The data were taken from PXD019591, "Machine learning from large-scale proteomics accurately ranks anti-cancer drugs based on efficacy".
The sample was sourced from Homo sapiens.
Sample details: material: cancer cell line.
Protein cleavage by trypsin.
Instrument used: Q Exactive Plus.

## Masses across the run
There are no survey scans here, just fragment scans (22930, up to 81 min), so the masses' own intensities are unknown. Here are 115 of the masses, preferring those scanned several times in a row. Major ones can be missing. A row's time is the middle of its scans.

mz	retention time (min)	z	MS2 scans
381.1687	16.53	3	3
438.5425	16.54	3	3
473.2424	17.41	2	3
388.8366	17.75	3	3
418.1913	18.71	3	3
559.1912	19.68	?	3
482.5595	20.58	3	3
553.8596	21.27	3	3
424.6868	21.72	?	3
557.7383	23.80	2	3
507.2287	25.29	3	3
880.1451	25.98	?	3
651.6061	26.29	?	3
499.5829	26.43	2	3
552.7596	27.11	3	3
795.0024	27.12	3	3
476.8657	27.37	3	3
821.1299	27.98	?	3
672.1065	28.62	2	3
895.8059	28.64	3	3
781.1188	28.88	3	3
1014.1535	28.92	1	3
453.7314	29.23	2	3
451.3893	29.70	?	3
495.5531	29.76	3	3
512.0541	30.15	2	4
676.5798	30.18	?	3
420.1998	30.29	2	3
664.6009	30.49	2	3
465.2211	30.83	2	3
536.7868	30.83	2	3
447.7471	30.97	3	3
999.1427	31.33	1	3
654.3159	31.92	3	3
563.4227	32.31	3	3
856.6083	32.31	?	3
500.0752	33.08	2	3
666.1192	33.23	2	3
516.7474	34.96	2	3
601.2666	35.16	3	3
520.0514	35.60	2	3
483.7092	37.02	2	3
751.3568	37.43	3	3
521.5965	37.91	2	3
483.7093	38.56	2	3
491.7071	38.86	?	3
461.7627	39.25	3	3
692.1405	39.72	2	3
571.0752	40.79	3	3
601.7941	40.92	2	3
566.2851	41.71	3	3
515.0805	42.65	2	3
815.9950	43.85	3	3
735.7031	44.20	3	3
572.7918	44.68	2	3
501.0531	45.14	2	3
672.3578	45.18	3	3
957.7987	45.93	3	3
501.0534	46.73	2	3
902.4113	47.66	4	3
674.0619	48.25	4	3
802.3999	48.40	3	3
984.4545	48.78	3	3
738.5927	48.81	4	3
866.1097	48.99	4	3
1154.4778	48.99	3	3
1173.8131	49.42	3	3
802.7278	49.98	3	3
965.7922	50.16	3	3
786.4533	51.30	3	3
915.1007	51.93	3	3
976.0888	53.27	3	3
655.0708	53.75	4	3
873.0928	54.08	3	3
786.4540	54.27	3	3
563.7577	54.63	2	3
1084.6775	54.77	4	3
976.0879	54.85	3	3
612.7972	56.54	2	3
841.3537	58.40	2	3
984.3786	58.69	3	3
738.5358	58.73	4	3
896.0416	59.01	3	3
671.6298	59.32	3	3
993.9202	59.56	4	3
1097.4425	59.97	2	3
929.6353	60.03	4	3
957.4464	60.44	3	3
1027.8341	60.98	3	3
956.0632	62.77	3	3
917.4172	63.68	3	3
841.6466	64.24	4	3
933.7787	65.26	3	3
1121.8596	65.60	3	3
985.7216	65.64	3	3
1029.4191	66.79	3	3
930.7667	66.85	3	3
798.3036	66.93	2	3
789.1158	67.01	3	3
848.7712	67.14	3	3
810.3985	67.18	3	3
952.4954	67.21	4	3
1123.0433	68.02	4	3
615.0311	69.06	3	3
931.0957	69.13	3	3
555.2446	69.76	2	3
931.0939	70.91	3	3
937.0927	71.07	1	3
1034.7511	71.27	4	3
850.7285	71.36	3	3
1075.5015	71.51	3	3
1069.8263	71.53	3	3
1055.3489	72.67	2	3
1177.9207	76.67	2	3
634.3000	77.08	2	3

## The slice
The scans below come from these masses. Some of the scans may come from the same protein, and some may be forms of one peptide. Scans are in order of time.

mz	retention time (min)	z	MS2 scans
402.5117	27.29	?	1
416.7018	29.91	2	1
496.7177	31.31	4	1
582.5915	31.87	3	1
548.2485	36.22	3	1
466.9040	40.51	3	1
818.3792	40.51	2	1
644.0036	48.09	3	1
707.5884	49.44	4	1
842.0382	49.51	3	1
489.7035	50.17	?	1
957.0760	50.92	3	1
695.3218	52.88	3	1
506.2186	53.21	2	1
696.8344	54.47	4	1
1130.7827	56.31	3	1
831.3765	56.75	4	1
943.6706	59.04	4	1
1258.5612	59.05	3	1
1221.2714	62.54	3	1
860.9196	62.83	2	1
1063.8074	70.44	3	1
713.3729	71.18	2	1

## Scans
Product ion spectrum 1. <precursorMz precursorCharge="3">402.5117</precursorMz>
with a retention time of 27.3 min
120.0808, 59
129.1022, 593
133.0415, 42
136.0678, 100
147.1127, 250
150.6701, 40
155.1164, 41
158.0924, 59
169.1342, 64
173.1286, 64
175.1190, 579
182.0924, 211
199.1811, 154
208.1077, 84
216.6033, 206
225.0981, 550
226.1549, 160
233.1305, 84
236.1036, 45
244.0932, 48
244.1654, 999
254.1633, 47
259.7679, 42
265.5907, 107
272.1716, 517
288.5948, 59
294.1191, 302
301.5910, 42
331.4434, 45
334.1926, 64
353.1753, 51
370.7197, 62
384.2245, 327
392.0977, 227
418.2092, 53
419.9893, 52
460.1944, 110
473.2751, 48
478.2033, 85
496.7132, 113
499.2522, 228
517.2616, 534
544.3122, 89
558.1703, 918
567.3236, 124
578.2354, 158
Ions assigned:
* 129.1022 = y1-H2O
* 147.1127 = y1
* 225.0981 = b2
* 226.1549 = y2-H2O
* 244.1654 = y2
* 288.5948 = b5++
* 294.1191 = b3-H3PO4
* 384.2245 = y4-H2O
* 392.0977 = b3
* 478.2033 = b5-H3PO4
* 499.2522 = y5-H2O
* 517.2616 = y5
* 558.1703 = b5-H2O
Leading candidate: SHS(+79.97)PSIDGTPK (confidence 0.98)
From: Poly(A) polymerase gamma (PAPOLG, Q9BWT3)

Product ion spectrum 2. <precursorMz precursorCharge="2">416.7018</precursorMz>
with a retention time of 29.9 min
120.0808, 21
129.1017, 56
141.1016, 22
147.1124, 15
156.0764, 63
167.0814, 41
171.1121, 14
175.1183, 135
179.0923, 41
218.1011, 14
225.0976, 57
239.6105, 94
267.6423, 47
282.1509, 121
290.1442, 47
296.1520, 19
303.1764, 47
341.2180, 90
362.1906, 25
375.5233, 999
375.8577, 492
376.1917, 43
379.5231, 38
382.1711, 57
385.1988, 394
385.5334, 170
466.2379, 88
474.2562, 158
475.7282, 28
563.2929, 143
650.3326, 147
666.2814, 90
Ions assigned: no ion series assigned
Leading candidate: no reliable match

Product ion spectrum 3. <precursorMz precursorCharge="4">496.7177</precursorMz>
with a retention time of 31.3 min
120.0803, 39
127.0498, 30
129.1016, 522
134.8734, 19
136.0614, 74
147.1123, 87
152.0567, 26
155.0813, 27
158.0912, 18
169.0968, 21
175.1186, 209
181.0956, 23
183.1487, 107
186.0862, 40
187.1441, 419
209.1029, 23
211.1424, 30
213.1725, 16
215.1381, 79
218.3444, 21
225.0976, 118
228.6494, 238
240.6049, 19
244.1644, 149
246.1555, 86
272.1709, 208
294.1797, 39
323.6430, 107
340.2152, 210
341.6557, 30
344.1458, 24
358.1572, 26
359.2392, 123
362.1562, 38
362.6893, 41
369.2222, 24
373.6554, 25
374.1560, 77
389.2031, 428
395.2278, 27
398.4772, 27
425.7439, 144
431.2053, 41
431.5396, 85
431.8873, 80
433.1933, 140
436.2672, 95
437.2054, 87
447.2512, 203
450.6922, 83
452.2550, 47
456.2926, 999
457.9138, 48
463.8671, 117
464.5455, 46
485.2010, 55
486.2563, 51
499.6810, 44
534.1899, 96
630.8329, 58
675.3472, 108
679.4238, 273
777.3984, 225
Ions assigned:
* 158.0912 = y1-NH3
* 175.1186 = y1
* 225.0976 = b2
* 228.6494 = y4++
* 246.1555 = y2
* 344.1458 = b3-H2O
* 359.2392 = y3
* 362.1562 = b3
* 373.6554 = b7-H3PO4++
* 433.1933 = b4
* 450.6922 = b9-H3PO4++
* 456.2926 = y4
* 499.6810 = b9++
* 534.1899 = b10-H2O++
Leading candidate: SHHAPM(+15.99)S(+79.97)PGSSGGGGQPLAR (confidence 0.90)
From: AT-rich interactive domain-containing protein 1A (ARID1A, O14497)

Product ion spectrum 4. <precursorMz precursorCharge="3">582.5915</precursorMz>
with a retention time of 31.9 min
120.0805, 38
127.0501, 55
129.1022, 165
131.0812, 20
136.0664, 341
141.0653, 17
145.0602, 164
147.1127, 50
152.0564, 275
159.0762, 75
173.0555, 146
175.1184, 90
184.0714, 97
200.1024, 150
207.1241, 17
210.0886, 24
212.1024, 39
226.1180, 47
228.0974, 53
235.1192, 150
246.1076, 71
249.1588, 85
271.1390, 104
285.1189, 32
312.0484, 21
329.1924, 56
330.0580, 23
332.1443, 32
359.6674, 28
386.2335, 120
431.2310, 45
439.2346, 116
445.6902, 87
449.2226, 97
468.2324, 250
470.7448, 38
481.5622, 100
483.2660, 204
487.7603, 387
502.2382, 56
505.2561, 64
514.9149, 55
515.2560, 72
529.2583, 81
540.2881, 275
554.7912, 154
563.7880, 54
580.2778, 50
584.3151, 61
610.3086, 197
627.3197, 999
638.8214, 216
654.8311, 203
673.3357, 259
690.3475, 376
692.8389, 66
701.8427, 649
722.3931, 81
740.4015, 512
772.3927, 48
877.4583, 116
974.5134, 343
Ions assigned:
* 127.0501 = b2-H2O
* 131.0812 = int GT-CO
* 141.0653 = int GT-H2O
* 145.0602 = b2
* 159.0762 = int GT
* 175.1184 = y1
* 207.1241 = int PH-CO
* 212.1024 = int GPG
* 228.0974 = b3-H2O
* 235.1192 = int PH
* 246.1076 = b3
* 285.1189 = b4-H2O
* 329.1924 = y3
* 439.2346 = y9++
* 483.2660 = y5
* 487.7603 = y10++
* 540.2881 = y6
* 610.3086 = y13++
* 627.3197 = y7
* 638.8214 = y14++
* 673.3357 = y15-H3PO4++
* 701.8427 = y16-H3PO4++
* 722.3931 = y8-H2O
* 740.4015 = y8
* 877.4583 = y9
* 974.5134 = y10
Leading candidate: SGTGS(+79.97)GGSTPHISGPGPGR (confidence 0.98)
From: BCL11 transcription factor A (BCL11A, Q9H165)

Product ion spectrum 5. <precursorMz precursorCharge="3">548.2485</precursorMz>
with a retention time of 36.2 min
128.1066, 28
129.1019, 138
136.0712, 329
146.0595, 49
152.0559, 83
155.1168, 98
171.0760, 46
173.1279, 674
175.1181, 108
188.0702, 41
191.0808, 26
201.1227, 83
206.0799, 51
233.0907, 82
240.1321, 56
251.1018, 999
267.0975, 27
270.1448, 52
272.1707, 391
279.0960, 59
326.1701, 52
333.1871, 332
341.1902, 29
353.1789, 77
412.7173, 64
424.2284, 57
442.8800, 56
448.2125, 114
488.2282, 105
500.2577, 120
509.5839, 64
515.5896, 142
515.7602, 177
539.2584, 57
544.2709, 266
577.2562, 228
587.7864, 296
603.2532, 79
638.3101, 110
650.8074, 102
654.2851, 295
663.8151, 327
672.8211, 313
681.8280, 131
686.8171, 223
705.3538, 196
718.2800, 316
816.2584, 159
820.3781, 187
Ions assigned:
* 173.1279 = a2
* 175.1181 = y1
* 201.1227 = b2
* 270.1448 = b3-H3PO4
* 326.1701 = int PLD
* 333.1871 = y3
* 353.1789 = y6++
* 448.2125 = y4
* 515.5896 = precursor-H3PO4+++
* 515.7602 = y9++
* 544.2709 = y10++
* 577.2562 = y5
* 587.7864 = y11++
* 638.3101 = y12++
* 672.8211 = y13-H3PO4++
* 705.3538 = y6
* 820.3781 = y7
Leading candidate: SIS(+79.97)TSGPLDKEDTGR (confidence 0.90); alternatively S(+79.97)ISTSGPLDKEDTGR (confidence 0.10)
From: C-myc promoter-binding protein (DENND4A, Q7Z401)

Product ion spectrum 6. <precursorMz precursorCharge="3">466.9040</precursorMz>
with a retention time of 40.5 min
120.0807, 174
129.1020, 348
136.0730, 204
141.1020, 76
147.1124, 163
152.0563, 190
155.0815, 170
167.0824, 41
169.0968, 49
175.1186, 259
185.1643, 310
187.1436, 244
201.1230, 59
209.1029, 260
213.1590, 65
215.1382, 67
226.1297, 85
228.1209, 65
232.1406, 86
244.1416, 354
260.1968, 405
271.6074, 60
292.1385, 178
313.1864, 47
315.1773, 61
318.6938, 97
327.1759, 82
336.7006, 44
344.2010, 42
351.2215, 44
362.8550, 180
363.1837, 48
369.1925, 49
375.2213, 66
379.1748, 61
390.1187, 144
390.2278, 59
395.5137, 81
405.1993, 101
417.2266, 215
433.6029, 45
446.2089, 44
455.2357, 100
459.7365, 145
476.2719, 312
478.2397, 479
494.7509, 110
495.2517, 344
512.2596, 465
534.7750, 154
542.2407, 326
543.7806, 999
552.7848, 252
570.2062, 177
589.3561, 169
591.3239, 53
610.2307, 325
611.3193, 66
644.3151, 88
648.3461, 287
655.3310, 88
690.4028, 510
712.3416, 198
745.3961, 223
Ions assigned:
* 129.1020 = y1-H2O
* 147.1124 = y1
* 226.1297 = b2-H2O
* 228.1209 = b4-H3PO4++
* 244.1416 = b2
* 260.1968 = y2
* 327.1759 = b3-H3PO4
* 336.7006 = y6-H2O++
* 375.2213 = y3
* 455.2357 = b4-H3PO4
* 476.2719 = y4
* 512.2596 = b5-H3PO4
* 589.3561 = y5
* 610.2307 = b5
* 611.3193 = b6-H3PO4
* 690.4028 = y6
Leading candidate: RST(+79.97)QGVTLTDLK (confidence 0.60); alternatively RS(+79.97)TQGVTLTDLK (confidence 0.40)
From: Protein phosphatase 1 regulatory subunit 12C (PPP1R12C, Q9BZL4)

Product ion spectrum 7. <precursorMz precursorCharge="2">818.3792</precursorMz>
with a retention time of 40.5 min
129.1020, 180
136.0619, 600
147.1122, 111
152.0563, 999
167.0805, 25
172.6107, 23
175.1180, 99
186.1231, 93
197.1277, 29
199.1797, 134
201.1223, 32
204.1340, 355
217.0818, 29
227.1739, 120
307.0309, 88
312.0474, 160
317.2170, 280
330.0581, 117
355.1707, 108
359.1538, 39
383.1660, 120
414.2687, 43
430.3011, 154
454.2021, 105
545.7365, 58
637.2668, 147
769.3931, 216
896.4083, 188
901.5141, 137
Ions assigned:
* 129.1020 = y1-H2O
* 147.1122 = y1
* 186.1231 = y2-H2O
* 204.1340 = y2
* 317.2170 = y3
* 355.1707 = a4
* 383.1660 = b4
* 430.3011 = y4
* 454.2021 = b5
* 637.2668 = b7-H3PO4
* 769.3931 = precursor-H3PO4++
* 901.5141 = y8
Leading candidate: STGHANS(+79.97)PC(+57.02)TIIIGK (confidence 0.99)
From: Proliferation marker protein Ki-67 (MKI67, P46013)

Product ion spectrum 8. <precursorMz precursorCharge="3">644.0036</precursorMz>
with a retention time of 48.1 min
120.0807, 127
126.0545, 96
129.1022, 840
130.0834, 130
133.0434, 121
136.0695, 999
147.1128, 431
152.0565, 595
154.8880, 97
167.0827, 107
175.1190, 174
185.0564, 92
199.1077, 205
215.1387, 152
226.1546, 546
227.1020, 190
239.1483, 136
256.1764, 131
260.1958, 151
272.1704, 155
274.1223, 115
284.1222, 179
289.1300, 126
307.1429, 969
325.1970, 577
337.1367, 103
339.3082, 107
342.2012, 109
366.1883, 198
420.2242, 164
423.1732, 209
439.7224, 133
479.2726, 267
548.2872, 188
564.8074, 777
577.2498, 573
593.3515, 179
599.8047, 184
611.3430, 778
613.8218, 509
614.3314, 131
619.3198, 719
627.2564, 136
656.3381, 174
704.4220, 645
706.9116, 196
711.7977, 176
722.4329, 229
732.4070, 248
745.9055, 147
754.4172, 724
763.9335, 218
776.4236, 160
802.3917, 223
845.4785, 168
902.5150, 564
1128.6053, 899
Ions assigned:
* 120.0807 = b2-NH3++
* 129.1022 = y1-H2O
* 133.0434 = imm. C(cam)
* 147.1128 = y1
* 199.1077 = int PE-CO
* 226.1546 = int PK
* 227.1020 = int PE
* 239.1483 = b2-NH3
* 256.1764 = b2
* 274.1223 = int LC(+57.02)
* 284.1222 = int PEG
* 289.1300 = b5++
* 307.1429 = y2
* 325.1970 = b3-H3PO4
* 420.2242 = y3
* 423.1732 = b3
* 479.2726 = b5-H3PO4
* 548.2872 = y4
* 564.8074 = y10++
* 577.2498 = b5
* 599.8047 = b11++
* 611.3430 = precursor-H3PO4+++
* 619.3198 = y5
* 656.3381 = b12++
* 704.4220 = b7-H3PO4
* 706.9116 = b14-H3PO4++
* 732.4070 = y6
* 745.9055 = y14-NH3++
* 754.4172 = y14++
* 802.3917 = b7
* 845.4785 = y7
* 902.5150 = y8
* 1128.6053 = y10
Leading candidate: VRS(+79.97)PGPKPEGLLAQLC(+57.02)K (confidence 0.99)
From: Centrosome-associated protein 350 (CEP350, Q5VT06)

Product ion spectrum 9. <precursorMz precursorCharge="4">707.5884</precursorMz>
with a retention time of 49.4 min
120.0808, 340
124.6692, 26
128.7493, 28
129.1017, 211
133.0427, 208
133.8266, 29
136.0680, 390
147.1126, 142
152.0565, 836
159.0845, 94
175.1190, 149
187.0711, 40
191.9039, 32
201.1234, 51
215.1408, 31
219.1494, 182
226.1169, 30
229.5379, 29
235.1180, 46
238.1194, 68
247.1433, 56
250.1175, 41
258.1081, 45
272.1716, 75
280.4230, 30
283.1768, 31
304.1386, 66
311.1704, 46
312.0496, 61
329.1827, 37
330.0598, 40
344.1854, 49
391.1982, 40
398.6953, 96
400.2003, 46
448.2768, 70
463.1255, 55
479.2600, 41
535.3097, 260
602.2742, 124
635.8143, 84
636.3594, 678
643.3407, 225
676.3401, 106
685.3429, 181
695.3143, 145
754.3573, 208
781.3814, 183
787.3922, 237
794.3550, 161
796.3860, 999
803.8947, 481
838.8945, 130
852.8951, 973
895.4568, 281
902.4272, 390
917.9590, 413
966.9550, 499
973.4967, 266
Ions assigned:
* 129.1017 = y1-H2O
* 133.0427 = imm. C(cam)
* 147.1126 = y1
* 215.1408 = int TL
* 235.1180 = int PH
* 238.1194 = b3-H3PO4
* 258.1081 = int QE
* 398.6953 = y7++
* 448.2768 = y4
* 535.3097 = y5
* 636.3594 = y6
* 676.3401 = y12++
* 695.3143 = b12++
* 754.3573 = b14-H3PO4++
* 794.3550 = b14-H2O++
* 796.3860 = y7
* 803.8947 = b15-H3PO4++
* 852.8951 = b15++
* 895.4568 = y8
* 902.4272 = b16++
* 917.9590 = b17-H3PO4++
* 966.9550 = b17++
Leading candidate: APS(+79.97)PHVVQENLHSEVVEVC(+57.02)TSSTLK (confidence 0.95)
From: E3 ubiquitin-protein ligase MYCBP2 (MYCBP2, O75592)

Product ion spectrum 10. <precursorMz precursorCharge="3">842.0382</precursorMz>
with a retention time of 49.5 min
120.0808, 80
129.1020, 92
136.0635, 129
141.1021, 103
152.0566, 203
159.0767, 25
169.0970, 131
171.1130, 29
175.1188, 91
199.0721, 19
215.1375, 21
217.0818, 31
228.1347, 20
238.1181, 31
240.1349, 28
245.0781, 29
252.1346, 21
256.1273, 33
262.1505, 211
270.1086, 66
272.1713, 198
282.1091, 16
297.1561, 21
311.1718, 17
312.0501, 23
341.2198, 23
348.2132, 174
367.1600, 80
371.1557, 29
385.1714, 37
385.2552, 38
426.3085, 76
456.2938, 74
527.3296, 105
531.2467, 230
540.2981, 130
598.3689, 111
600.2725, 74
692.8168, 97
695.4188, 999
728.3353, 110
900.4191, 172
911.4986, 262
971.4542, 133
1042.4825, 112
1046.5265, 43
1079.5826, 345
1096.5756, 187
Ions assigned:
* 141.1021 = int PA-CO
* 159.0767 = b2
* 169.0970 = int PA
* 175.1188 = y1
* 199.0721 = int SE-H2O
* 215.1375 = int TL
* 217.0818 = int SE
* 238.1181 = int PAS-H2O
* 240.1349 = int PAA
* 245.0781 = int ED
* 256.1273 = int PAS
* 270.1086 = b3-H2O
* 272.1713 = y2
* 311.1718 = int PAAA
* 348.2132 = y7++
* 371.1557 = b4-H2O
* 385.1714 = int PASE
* 385.2552 = y3
* 456.2938 = y4
* 527.3296 = y5
* 540.2981 = y11++
* 598.3689 = y6
* 695.4188 = y7
* 911.4986 = y9
* 1079.5826 = y11
Leading candidate: ASETLSGTGSEEDT(+79.97)PASEPAAALPR (confidence 0.25); alternatively ASETLS(+79.97)GTGSEEDTPASEPAAALPR (confidence 0.20); alternatively ASETLSGTGS(+79.97)EEDTPASEPAAALPR (confidence 0.15); alternatively ASET(+79.97)LSGTGSEEDTPASEPAAALPR (confidence 0.15)
From: Tau-tubulin kinase 1 (TTBK1, Q5TCY1), if the peptide is right

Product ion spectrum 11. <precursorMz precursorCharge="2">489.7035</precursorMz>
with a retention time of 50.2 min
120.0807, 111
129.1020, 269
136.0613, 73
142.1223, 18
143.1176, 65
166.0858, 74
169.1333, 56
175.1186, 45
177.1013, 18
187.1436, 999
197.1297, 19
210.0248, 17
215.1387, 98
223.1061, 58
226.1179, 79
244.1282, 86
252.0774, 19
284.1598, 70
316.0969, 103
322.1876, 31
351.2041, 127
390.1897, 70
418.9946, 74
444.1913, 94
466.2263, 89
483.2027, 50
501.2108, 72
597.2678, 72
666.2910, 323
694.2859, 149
Ions assigned:
* 120.0807 = imm. F
* 166.0858 = y1
* 187.1436 = a2
* 197.1297 = b2-H2O
* 215.1387 = b2
* 223.1061 = y2
* 244.1282 = int DK
* 284.1598 = b3-H3PO4
* 351.2041 = y3
* 390.1897 = y7-H3PO4++
* 466.2263 = y4
* 597.2678 = y5
* 666.2910 = y6-H3PO4
Leading candidate: TLS(+79.97)MDKGF (confidence 0.99)
From: ATP-dependent 6-phosphofructokinase, liver type (PFKL, P17858)

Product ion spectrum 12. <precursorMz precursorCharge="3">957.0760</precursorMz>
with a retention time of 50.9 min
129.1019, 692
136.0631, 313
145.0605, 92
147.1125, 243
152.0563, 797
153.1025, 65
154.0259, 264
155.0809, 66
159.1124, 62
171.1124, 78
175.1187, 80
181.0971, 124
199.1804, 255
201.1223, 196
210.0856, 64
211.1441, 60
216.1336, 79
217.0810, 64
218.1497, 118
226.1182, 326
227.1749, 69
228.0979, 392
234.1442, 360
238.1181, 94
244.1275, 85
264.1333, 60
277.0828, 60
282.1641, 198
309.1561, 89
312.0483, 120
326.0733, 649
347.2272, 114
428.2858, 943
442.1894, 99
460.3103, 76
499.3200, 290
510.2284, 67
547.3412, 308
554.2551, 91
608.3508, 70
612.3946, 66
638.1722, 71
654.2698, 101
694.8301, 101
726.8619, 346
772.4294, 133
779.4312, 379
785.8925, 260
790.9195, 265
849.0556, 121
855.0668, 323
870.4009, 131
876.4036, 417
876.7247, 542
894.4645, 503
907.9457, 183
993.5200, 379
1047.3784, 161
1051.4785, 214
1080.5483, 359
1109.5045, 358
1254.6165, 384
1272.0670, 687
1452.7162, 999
Ions assigned:
* 129.1019 = y1-H2O
* 145.0605 = b2
* 147.1125 = y1
* 199.1804 = int LL-CO
* 201.1223 = int SL
* 216.1336 = y2-H2O
* 217.0810 = int DT
* 227.1749 = int LL
* 228.0979 = b3-H3PO4
* 234.1442 = y2
* 244.1275 = int DK
* 277.0828 = int EM(+15.99)
* 326.0733 = b3
* 347.2272 = y3
* 442.1894 = int PTQD
* 460.3103 = y4
* 547.3412 = y5
* 554.2551 = b6-H3PO4
* 726.8619 = y14++
* 779.4312 = y7
* 790.9195 = y15++
* 894.4645 = y8
* 993.5200 = y9
* 1080.5483 = y10
* 1109.5045 = y20++
* 1254.6165 = y12
* 1452.7162 = y14
Leading candidate: SGT(+79.97)PTQDEM(+15.99)MDKPTSSSVDTMSLLSK (confidence 0.50); alternatively SGT(+79.97)PTQDEMM(+15.99)DKPTSSSVDTMSLLSK (confidence 0.45); alternatively S(+79.97)GTPTQDEM(+15.99)MDKPTSSSVDTMSLLSK (confidence 0.05)
From: Regulation of nuclear pre-mRNA domain-containing protein 2 (RPRD2, Q5VT52)

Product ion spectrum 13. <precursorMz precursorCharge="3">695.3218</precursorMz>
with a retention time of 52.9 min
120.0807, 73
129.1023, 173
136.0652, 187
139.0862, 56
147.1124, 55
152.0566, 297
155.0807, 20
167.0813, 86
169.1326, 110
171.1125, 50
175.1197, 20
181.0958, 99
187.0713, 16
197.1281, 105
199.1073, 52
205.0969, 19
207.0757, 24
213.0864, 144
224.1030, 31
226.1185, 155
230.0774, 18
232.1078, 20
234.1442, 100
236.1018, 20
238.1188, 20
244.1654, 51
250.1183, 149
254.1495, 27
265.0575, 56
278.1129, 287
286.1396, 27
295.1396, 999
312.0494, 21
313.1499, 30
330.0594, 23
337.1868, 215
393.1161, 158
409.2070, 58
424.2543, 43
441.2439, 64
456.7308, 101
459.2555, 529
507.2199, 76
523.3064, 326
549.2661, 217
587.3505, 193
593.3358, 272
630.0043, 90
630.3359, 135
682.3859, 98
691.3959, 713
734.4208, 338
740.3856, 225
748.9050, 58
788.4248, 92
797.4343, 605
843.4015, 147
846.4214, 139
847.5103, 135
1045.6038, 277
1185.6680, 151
Ions assigned:
* 120.0807 = imm. F
* 129.1023 = y1-H2O
* 147.1124 = y1
* 167.0813 = b2-H3PO4
* 169.1326 = int PV-CO
* 171.1125 = int PT-CO
* 181.0958 = int PT-H2O
* 197.1281 = int PV
* 199.1073 = int PT
* 213.0864 = int PD
* 226.1185 = int PQ
* 234.1442 = y2
* 254.1495 = int PVG
* 265.0575 = b2
* 295.1396 = b3-H3PO4
* 313.1499 = int PQS
* 393.1161 = b3
* 409.2070 = int PDPV
* 424.2543 = y7++
* 441.2439 = y4-H2O
* 459.2555 = y4
* 507.2199 = b5-H3PO4
* 523.3064 = y9++
* 587.3505 = y5
* 593.3358 = y11-H3PO4++
* 691.3959 = y13-H3PO4++
* 734.4208 = y6
* 740.3856 = y13++
* 748.9050 = y14-H3PO4++
* 797.4343 = y15-H3PO4++
* 846.4214 = y15++
* 847.5103 = y7
* 1045.6038 = y9
* 1185.6680 = y11-H3PO4
Leading candidate: S(+79.97)PQPDPVGT(+79.97)PTIFKPQSK (confidence 0.99)
From: Proliferation marker protein Ki-67 (MKI67, P46013)

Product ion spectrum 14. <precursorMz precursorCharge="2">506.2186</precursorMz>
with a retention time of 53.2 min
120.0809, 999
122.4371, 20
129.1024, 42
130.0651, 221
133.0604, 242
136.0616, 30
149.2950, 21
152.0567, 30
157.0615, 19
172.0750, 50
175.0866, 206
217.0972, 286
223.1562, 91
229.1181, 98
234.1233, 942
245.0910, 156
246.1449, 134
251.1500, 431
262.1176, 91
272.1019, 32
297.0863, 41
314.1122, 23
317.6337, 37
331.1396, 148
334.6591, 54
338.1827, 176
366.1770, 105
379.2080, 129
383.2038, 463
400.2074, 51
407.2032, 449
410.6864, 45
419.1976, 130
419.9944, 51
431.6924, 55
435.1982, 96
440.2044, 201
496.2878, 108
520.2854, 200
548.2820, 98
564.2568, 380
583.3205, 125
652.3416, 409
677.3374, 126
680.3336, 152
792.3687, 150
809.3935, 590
Ions assigned:
* 120.0809 = imm. F
* 133.0604 = y1
* 223.1562 = int LH-CO
* 229.1181 = y2-NH3
* 234.1233 = a2
* 245.0910 = b2-NH3
* 246.1449 = y2
* 251.1500 = int LH
* 262.1176 = b2
* 331.1396 = b3-H3PO4
* 334.6591 = b6-H3PO4++
* 338.1827 = int SLH
* 366.1770 = y3-NH3
* 383.2038 = y3
* 400.2074 = y7-H3PO4++
* 496.2878 = y4
* 583.3205 = y5
* 652.3416 = y6-H3PO4
Leading candidate: NFS(+79.97)SLHLN (confidence 0.99)
From: Mitogen-activated protein kinase kinase kinase 20 (MAP3K20, Q9NYL2)

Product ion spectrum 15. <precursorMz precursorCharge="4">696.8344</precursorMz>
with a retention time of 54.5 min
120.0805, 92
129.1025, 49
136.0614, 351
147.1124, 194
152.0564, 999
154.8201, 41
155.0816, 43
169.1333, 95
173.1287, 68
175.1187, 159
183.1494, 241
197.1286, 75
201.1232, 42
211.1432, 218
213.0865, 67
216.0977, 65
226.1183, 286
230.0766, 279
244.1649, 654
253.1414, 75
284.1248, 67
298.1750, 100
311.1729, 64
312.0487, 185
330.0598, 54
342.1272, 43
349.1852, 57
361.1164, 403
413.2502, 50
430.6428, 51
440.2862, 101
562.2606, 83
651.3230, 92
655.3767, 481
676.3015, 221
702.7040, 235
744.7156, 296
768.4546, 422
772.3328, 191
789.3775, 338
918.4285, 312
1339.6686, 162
Ions assigned:
* 120.0805 = imm. F
* 129.1025 = y1-H2O
* 147.1124 = y1
* 226.1183 = b3-H2O
* 244.1649 = y2
* 298.1750 = int PLS
* 311.1729 = int NPV
* 342.1272 = int PDE
* 440.2862 = y4
* 651.3230 = int PPATHF
* 655.3767 = y6
* 768.4546 = y7
* 1339.6686 = y12
Leading candidate: GSVPLSSS(+79.97)PPATHFPDETEITNPVPK (confidence 0.30); alternatively GSVPLS(+79.97)SSPPATHFPDETEITNPVPK (confidence 0.10); alternatively GSVPLSS(+79.97)SPPATHFPDETEITNPVPK (confidence 0.10); alternatively GS(+79.97)VPLSSSPPATHFPDETEITNPVPK (confidence 0.05)
From: DNA topoisomerase 2-alpha (TOP2A, P11388), if the peptide is right

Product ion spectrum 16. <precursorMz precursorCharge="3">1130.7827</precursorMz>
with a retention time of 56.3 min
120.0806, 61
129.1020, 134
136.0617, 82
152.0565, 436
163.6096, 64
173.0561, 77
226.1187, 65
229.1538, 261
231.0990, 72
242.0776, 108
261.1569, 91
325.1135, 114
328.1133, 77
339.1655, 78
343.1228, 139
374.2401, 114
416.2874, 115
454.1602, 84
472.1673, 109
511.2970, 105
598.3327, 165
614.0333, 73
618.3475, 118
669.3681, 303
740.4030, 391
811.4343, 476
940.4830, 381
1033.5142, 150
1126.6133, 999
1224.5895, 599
Ions assigned:
* 129.1020 = y1-H2O
* 173.0561 = b2
* 231.0990 = int TE
* 242.0776 = b3-H2O
* 261.1569 = y2
* 343.1228 = b4-H2O
* 374.2401 = y3
* 472.1673 = b5-H2O
* 511.2970 = y4
* 598.3327 = y5
* 669.3681 = y6
* 740.4030 = y7
* 811.4343 = y8
* 940.4830 = y9
Leading candidate: DGSTEDTASS(+79.97)LC(+57.02)GEEDTEDEELEAAASHLNK (confidence 0.25); alternatively DGSTEDTAS(+79.97)SLC(+57.02)GEEDTEDEELEAAASHLNK (confidence 0.25); alternatively DGSTEDTASSLC(+57.02)GEEDT(+79.97)EDEELEAAASHLNK (confidence 0.15); alternatively DGS(+79.97)TEDTASSLC(+57.02)GEEDTEDEELEAAASHLNK (confidence 0.10)
From: Transcription factor IIIB 90 kDa subunit (BRF1, Q92994), if the peptide is right

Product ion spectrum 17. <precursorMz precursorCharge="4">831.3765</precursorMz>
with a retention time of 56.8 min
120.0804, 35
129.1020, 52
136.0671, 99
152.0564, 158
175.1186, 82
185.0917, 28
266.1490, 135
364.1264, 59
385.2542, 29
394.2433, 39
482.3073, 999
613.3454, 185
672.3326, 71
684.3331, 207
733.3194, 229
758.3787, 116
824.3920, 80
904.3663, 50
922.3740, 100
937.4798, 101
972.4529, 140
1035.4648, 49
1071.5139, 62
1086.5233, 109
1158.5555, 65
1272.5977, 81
Ions assigned:
* 175.1186 = y1
* 185.0917 = int PS
* 266.1490 = b3-H3PO4
* 364.1264 = b3
* 385.2542 = y3
* 394.2433 = b4-H3PO4
* 482.3073 = y4
* 824.3920 = b8-H3PO4
* 904.3663 = b8-H2O
* 922.3740 = b8
* 937.4798 = b9-H3PO4
* 972.4529 = y8
* 1035.4648 = b9
* 1071.5139 = y9
* 1158.5555 = y10
* 1272.5977 = y11
Leading candidate: S(+79.97)PVKPMDSITS(+79.97)PSIAELHNSVTNC(+57.02)DPPLR (confidence 0.65); alternatively S(+79.97)PVKPMDSITSPS(+79.97)IAELHNSVTNC(+57.02)DPPLR (confidence 0.15); alternatively S(+79.97)PVKPMDSIT(+79.97)SPSIAELHNSVTNC(+57.02)DPPLR (confidence 0.10)
From: Zinc finger E-box-binding homeobox 2 (ZEB2, O60315)

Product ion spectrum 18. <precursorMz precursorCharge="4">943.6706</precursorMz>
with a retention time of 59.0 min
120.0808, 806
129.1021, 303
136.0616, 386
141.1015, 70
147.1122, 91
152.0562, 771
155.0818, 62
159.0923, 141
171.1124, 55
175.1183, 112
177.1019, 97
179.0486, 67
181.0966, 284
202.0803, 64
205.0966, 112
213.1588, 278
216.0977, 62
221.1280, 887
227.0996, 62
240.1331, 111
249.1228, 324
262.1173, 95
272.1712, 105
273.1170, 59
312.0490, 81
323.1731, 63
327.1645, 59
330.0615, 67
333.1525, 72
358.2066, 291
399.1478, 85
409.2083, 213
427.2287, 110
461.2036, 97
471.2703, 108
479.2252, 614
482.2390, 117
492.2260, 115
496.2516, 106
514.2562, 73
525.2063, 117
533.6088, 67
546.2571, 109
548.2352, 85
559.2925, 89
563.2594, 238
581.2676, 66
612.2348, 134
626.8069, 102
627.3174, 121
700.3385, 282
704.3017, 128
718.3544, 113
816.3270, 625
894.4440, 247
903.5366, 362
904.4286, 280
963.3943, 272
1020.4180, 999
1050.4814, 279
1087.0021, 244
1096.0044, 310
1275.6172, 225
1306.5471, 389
Ions assigned:
* 120.0808 = imm. F
* 129.1021 = y1-H2O
* 147.1122 = y1
* 171.1124 = int VA
* 177.1019 = int FG-CO
* 202.0803 = int SGG
* 205.0966 = int FG
* 216.0977 = int SQ
* 221.1280 = a2
* 249.1228 = b2
* 262.1173 = int FGG
* 273.1170 = int SQG
* 333.1525 = int QGF
* 358.2066 = y3
* 427.2287 = y4-H3PO4
* 492.2260 = b5-H2O
* 514.2562 = y5-H3PO4
* 525.2063 = y4
* 563.2594 = b6-H2O
* 581.2676 = b6
* 612.2348 = y5
* 718.3544 = y7-H3PO4
* 816.3270 = y7
* 963.3943 = y8
* 1020.4180 = y9
* 1306.5471 = y12
Leading candidate: TFGGFASSSFGEQKPTGTFSSGGGSVASQGFGFSS(+79.97)PNK (confidence 0.90)
From: Nuclear pore complex protein Nup214 (NUP214, P35658)

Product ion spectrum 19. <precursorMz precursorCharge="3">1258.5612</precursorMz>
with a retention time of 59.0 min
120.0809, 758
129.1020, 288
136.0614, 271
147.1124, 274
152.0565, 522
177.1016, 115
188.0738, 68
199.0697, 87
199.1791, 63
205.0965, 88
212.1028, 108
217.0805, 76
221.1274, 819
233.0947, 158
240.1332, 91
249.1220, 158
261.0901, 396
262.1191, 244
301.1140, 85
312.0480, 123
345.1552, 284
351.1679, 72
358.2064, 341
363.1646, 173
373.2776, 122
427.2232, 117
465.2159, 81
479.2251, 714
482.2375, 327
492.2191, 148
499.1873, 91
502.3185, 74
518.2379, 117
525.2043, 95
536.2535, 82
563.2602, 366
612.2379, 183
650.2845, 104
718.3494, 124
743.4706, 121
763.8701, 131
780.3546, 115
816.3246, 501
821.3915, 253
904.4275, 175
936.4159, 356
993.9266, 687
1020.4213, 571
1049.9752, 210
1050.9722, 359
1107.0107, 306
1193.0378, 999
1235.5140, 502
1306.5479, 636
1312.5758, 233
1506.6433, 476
Ions assigned:
* 120.0809 = imm. F
* 129.1020 = y1-H2O
* 147.1124 = y1
* 177.1016 = int FG-CO
* 205.0965 = int FG
* 212.1028 = int PN
* 221.1274 = a2
* 249.1220 = b2
* 262.1191 = int FGG
* 345.1552 = b4-H2O
* 358.2064 = y3
* 363.1646 = b4
* 427.2232 = y4-H3PO4
* 492.2191 = b5-H2O
* 525.2043 = y4
* 563.2602 = b6-H2O
* 612.2379 = y5
* 650.2845 = b7-H2O
* 718.3494 = y7-H3PO4
* 816.3246 = y7
* 1020.4213 = y9
* 1235.5140 = y11
* 1306.5479 = y12
* 1312.5758 = b28++
Leading candidate: TFGGFASSSFGEQKPTGTFSSGGGSVASQGFGFSS(+79.97)PNK isolated at M+2 (confidence 0.85)
From: Nuclear pore complex protein Nup214 (NUP214, P35658)

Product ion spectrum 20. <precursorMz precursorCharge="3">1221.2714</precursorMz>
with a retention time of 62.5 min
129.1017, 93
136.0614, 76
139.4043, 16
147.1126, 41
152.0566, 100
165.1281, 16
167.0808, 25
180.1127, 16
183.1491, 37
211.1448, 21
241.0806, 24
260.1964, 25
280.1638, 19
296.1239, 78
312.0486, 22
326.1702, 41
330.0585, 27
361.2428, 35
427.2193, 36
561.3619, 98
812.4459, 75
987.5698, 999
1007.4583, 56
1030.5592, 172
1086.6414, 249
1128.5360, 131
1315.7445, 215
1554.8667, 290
Ions assigned:
* 129.1017 = y1-H2O
* 147.1126 = y1
* 183.1491 = int PL-CO
* 211.1448 = int PL
* 260.1964 = y2
* 326.1702 = int PVE
* 361.2428 = y3
* 427.2193 = int PSLE
* 561.3619 = y5
* 987.5698 = y9
* 1030.5592 = b10-H3PO4
* 1086.6414 = y10
* 1128.5360 = b10
* 1315.7445 = y12
* 1554.8667 = b15-H3PO4
Leading candidate: TAS(+79.97)PLPLRPDAPVEKS(+79.97)PEETATQVPSLESLTLK (confidence 0.70); alternatively T(+79.97)ASPLPLRPDAPVEKS(+79.97)PEETATQVPSLESLTLK (confidence 0.15); alternatively TAS(+79.97)PLPLRPDAPVEKSPEET(+79.97)ATQVPSLESLTLK (confidence 0.05)
From: Chromodomain-helicase-DNA-binding protein 8 (CHD8, Q9HCK8)

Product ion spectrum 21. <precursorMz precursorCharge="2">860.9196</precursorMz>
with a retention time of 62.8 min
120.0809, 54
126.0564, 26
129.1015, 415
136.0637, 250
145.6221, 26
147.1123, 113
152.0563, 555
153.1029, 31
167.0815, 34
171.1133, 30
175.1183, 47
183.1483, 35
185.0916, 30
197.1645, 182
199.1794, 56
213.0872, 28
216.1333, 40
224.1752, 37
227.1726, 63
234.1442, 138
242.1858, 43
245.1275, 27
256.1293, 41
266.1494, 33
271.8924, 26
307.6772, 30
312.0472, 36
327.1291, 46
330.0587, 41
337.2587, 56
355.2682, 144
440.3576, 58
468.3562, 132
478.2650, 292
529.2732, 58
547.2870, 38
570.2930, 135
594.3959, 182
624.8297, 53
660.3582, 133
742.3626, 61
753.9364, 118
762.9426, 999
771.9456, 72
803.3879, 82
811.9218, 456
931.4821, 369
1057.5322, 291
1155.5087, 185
Ions assigned:
* 120.0809 = imm. F
* 129.1015 = y1-H2O
* 147.1123 = y1
* 216.1333 = y2-H2O
* 224.1752 = b2-H2O
* 234.1442 = y2
* 242.1858 = b2
* 337.2587 = b3-H2O
* 355.2682 = b3
* 440.3576 = a4
* 468.3562 = b4
* 478.2650 = y4
* 547.2870 = y5-H3PO4
* 594.3959 = b6-H3PO4
* 811.9218 = precursor-H3PO4++
* 931.4821 = y9-H3PO4
* 1155.5087 = y11-H3PO4
Leading candidate: KLLLGS(+79.97)PSSLS(+79.97)PFSK (confidence 0.90)
From: BCL11 transcription factor A (BCL11A, Q9H165)

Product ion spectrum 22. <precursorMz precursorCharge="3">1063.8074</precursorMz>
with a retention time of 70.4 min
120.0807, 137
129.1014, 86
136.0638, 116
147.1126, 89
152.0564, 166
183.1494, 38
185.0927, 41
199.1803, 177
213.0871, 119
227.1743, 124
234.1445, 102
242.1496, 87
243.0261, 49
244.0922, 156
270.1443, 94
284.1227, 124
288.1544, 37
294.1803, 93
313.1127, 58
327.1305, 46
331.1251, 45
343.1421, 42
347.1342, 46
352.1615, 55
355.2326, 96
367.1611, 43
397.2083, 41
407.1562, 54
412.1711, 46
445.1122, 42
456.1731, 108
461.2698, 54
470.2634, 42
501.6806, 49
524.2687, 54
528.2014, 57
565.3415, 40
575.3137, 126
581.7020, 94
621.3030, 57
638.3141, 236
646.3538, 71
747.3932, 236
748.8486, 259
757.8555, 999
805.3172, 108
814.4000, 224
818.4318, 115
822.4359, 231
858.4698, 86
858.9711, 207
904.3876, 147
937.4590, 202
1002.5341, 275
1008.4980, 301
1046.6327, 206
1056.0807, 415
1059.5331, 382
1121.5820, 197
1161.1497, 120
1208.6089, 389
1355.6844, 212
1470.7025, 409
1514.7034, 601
Ions assigned:
* 129.1014 = y1-H2O
* 147.1126 = y1
* 234.1445 = y2
* 244.0922 = int GGE
* 270.1443 = int ISS-H2O
* 284.1227 = int EGP
* 288.1544 = int ISS
* 327.1305 = int PDGG
* 347.1342 = b3-H3PO4
* 445.1122 = b3
* 456.1731 = int PDGGE
* 461.2698 = y5
* 575.3137 = y6
* 646.3538 = y7
* 747.3932 = y8
* 748.8486 = y17-H2O++
* 757.8555 = y17++
* 805.3172 = b7-H3PO4
* 814.4000 = y18++
* 818.4318 = y9
* 904.3876 = b8-H3PO4
* 1002.5341 = y11
* 1059.5331 = y12
* 1514.7034 = y17
Leading candidate: NYS(+79.97)PTEMVC(+57.02)ISSLLPDGGEGPSATANGGLSK (confidence 0.85)
From: P-selectin glycoprotein ligand 1 (SELPLG, Q14242)

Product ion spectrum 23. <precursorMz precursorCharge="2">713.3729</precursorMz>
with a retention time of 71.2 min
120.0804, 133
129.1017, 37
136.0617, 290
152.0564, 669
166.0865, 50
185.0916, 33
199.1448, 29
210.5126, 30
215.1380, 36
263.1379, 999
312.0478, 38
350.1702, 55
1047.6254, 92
Ions assigned:
* 120.0804 = imm. F
* 166.0865 = y1
* 185.0916 = int PS
* 263.1379 = y2
* 350.1702 = y3
Leading candidate: KLLLGS(+79.97)PSSLSPF (confidence 0.50); alternatively KLLLGSPSS(+79.97)LSPF (confidence 0.10); alternatively KLLLGSPS(+79.97)SLSPF (confidence 0.10)
From: BCL11 transcription factor A (BCL11A, Q9H165), if the peptide is right

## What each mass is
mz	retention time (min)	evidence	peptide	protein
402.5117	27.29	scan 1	SHS(+79.97)PSIDGTPK	PAPOLG
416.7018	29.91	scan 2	not assigned	-
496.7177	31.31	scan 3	SHHAPM(+15.99)S(+79.97)PGSSGGGGQPLAR	ARID1A
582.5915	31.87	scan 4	SGTGS(+79.97)GGSTPHISGPGPGR	BCL11A
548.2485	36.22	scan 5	SIS(+79.97)TSGPLDKEDTGR (site uncertain)	DENND4A
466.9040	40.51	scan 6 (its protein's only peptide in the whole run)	RST(+79.97)QGVTLTDLK (site uncertain)	PPP1R12C (rests on one peptide)
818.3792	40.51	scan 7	STGHANS(+79.97)PC(+57.02)TIIIGK	MKI67
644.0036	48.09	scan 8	VRS(+79.97)PGPKPEGLLAQLC(+57.02)K	CEP350
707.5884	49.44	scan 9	APS(+79.97)PHVVQENLHSEVVEVC(+57.02)TSSTLK	MYCBP2
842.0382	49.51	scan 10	ASETLSGTGSEEDT(+79.97)PASEPAAALPR (only a guess)	TTBK1, if the peptide is right
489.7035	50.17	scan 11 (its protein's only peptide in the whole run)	TLS(+79.97)MDKGF	PFKL (rests on one peptide)
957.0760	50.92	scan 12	SGT(+79.97)PTQDEM(+15.99)MDKPTSSSVDTMSLLSK (site uncertain)	RPRD2
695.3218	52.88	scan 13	S(+79.97)PQPDPVGT(+79.97)PTIFKPQSK	MKI67
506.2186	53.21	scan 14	NFS(+79.97)SLHLN	MAP3K20
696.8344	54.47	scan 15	GSVPLSSS(+79.97)PPATHFPDETEITNPVPK (only a guess)	TOP2A, if the peptide is right
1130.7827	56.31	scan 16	DGSTEDTASS(+79.97)LC(+57.02)GEEDTEDEELEAAASHLNK (only a guess)	BRF1, if the peptide is right
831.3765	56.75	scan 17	S(+79.97)PVKPMDSITS(+79.97)PSIAELHNSVTNC(+57.02)DPPLR (site uncertain)	ZEB2
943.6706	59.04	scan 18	TFGGFASSSFGEQKPTGTFSSGGGSVASQGFGFSS(+79.97)PNK	NUP214
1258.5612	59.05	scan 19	TFGGFASSSFGEQKPTGTFSSGGGSVASQGFGFSS(+79.97)PNK isolated at M+2	NUP214
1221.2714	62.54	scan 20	TAS(+79.97)PLPLRPDAPVEKS(+79.97)PEETATQVPSLESLTLK (site uncertain)	CHD8
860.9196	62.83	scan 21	KLLLGS(+79.97)PSSLS(+79.97)PFSK	BCL11A
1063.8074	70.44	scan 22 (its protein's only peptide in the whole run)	NYS(+79.97)PTEMVC(+57.02)ISSLLPDGGEGPSATANGGLSK	SELPLG (rests on one peptide)
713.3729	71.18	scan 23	KLLLGS(+79.97)PSSLSPF (uncertain)	BCL11A, if the peptide is right

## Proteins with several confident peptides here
- Scans 4 and 21: 2 peptides of BCL11 transcription factor A (BCL11A, Q9H165). These scans cover residues 620-634 and 714-732 of its 835 residues. Scan 23 may belong here too.
- Scans 7 and 13: 2 peptides of Proliferation marker protein Ki-67 (MKI67, P46013). These scans cover residues 707-721 and 2223-2240 of its 3256 residues.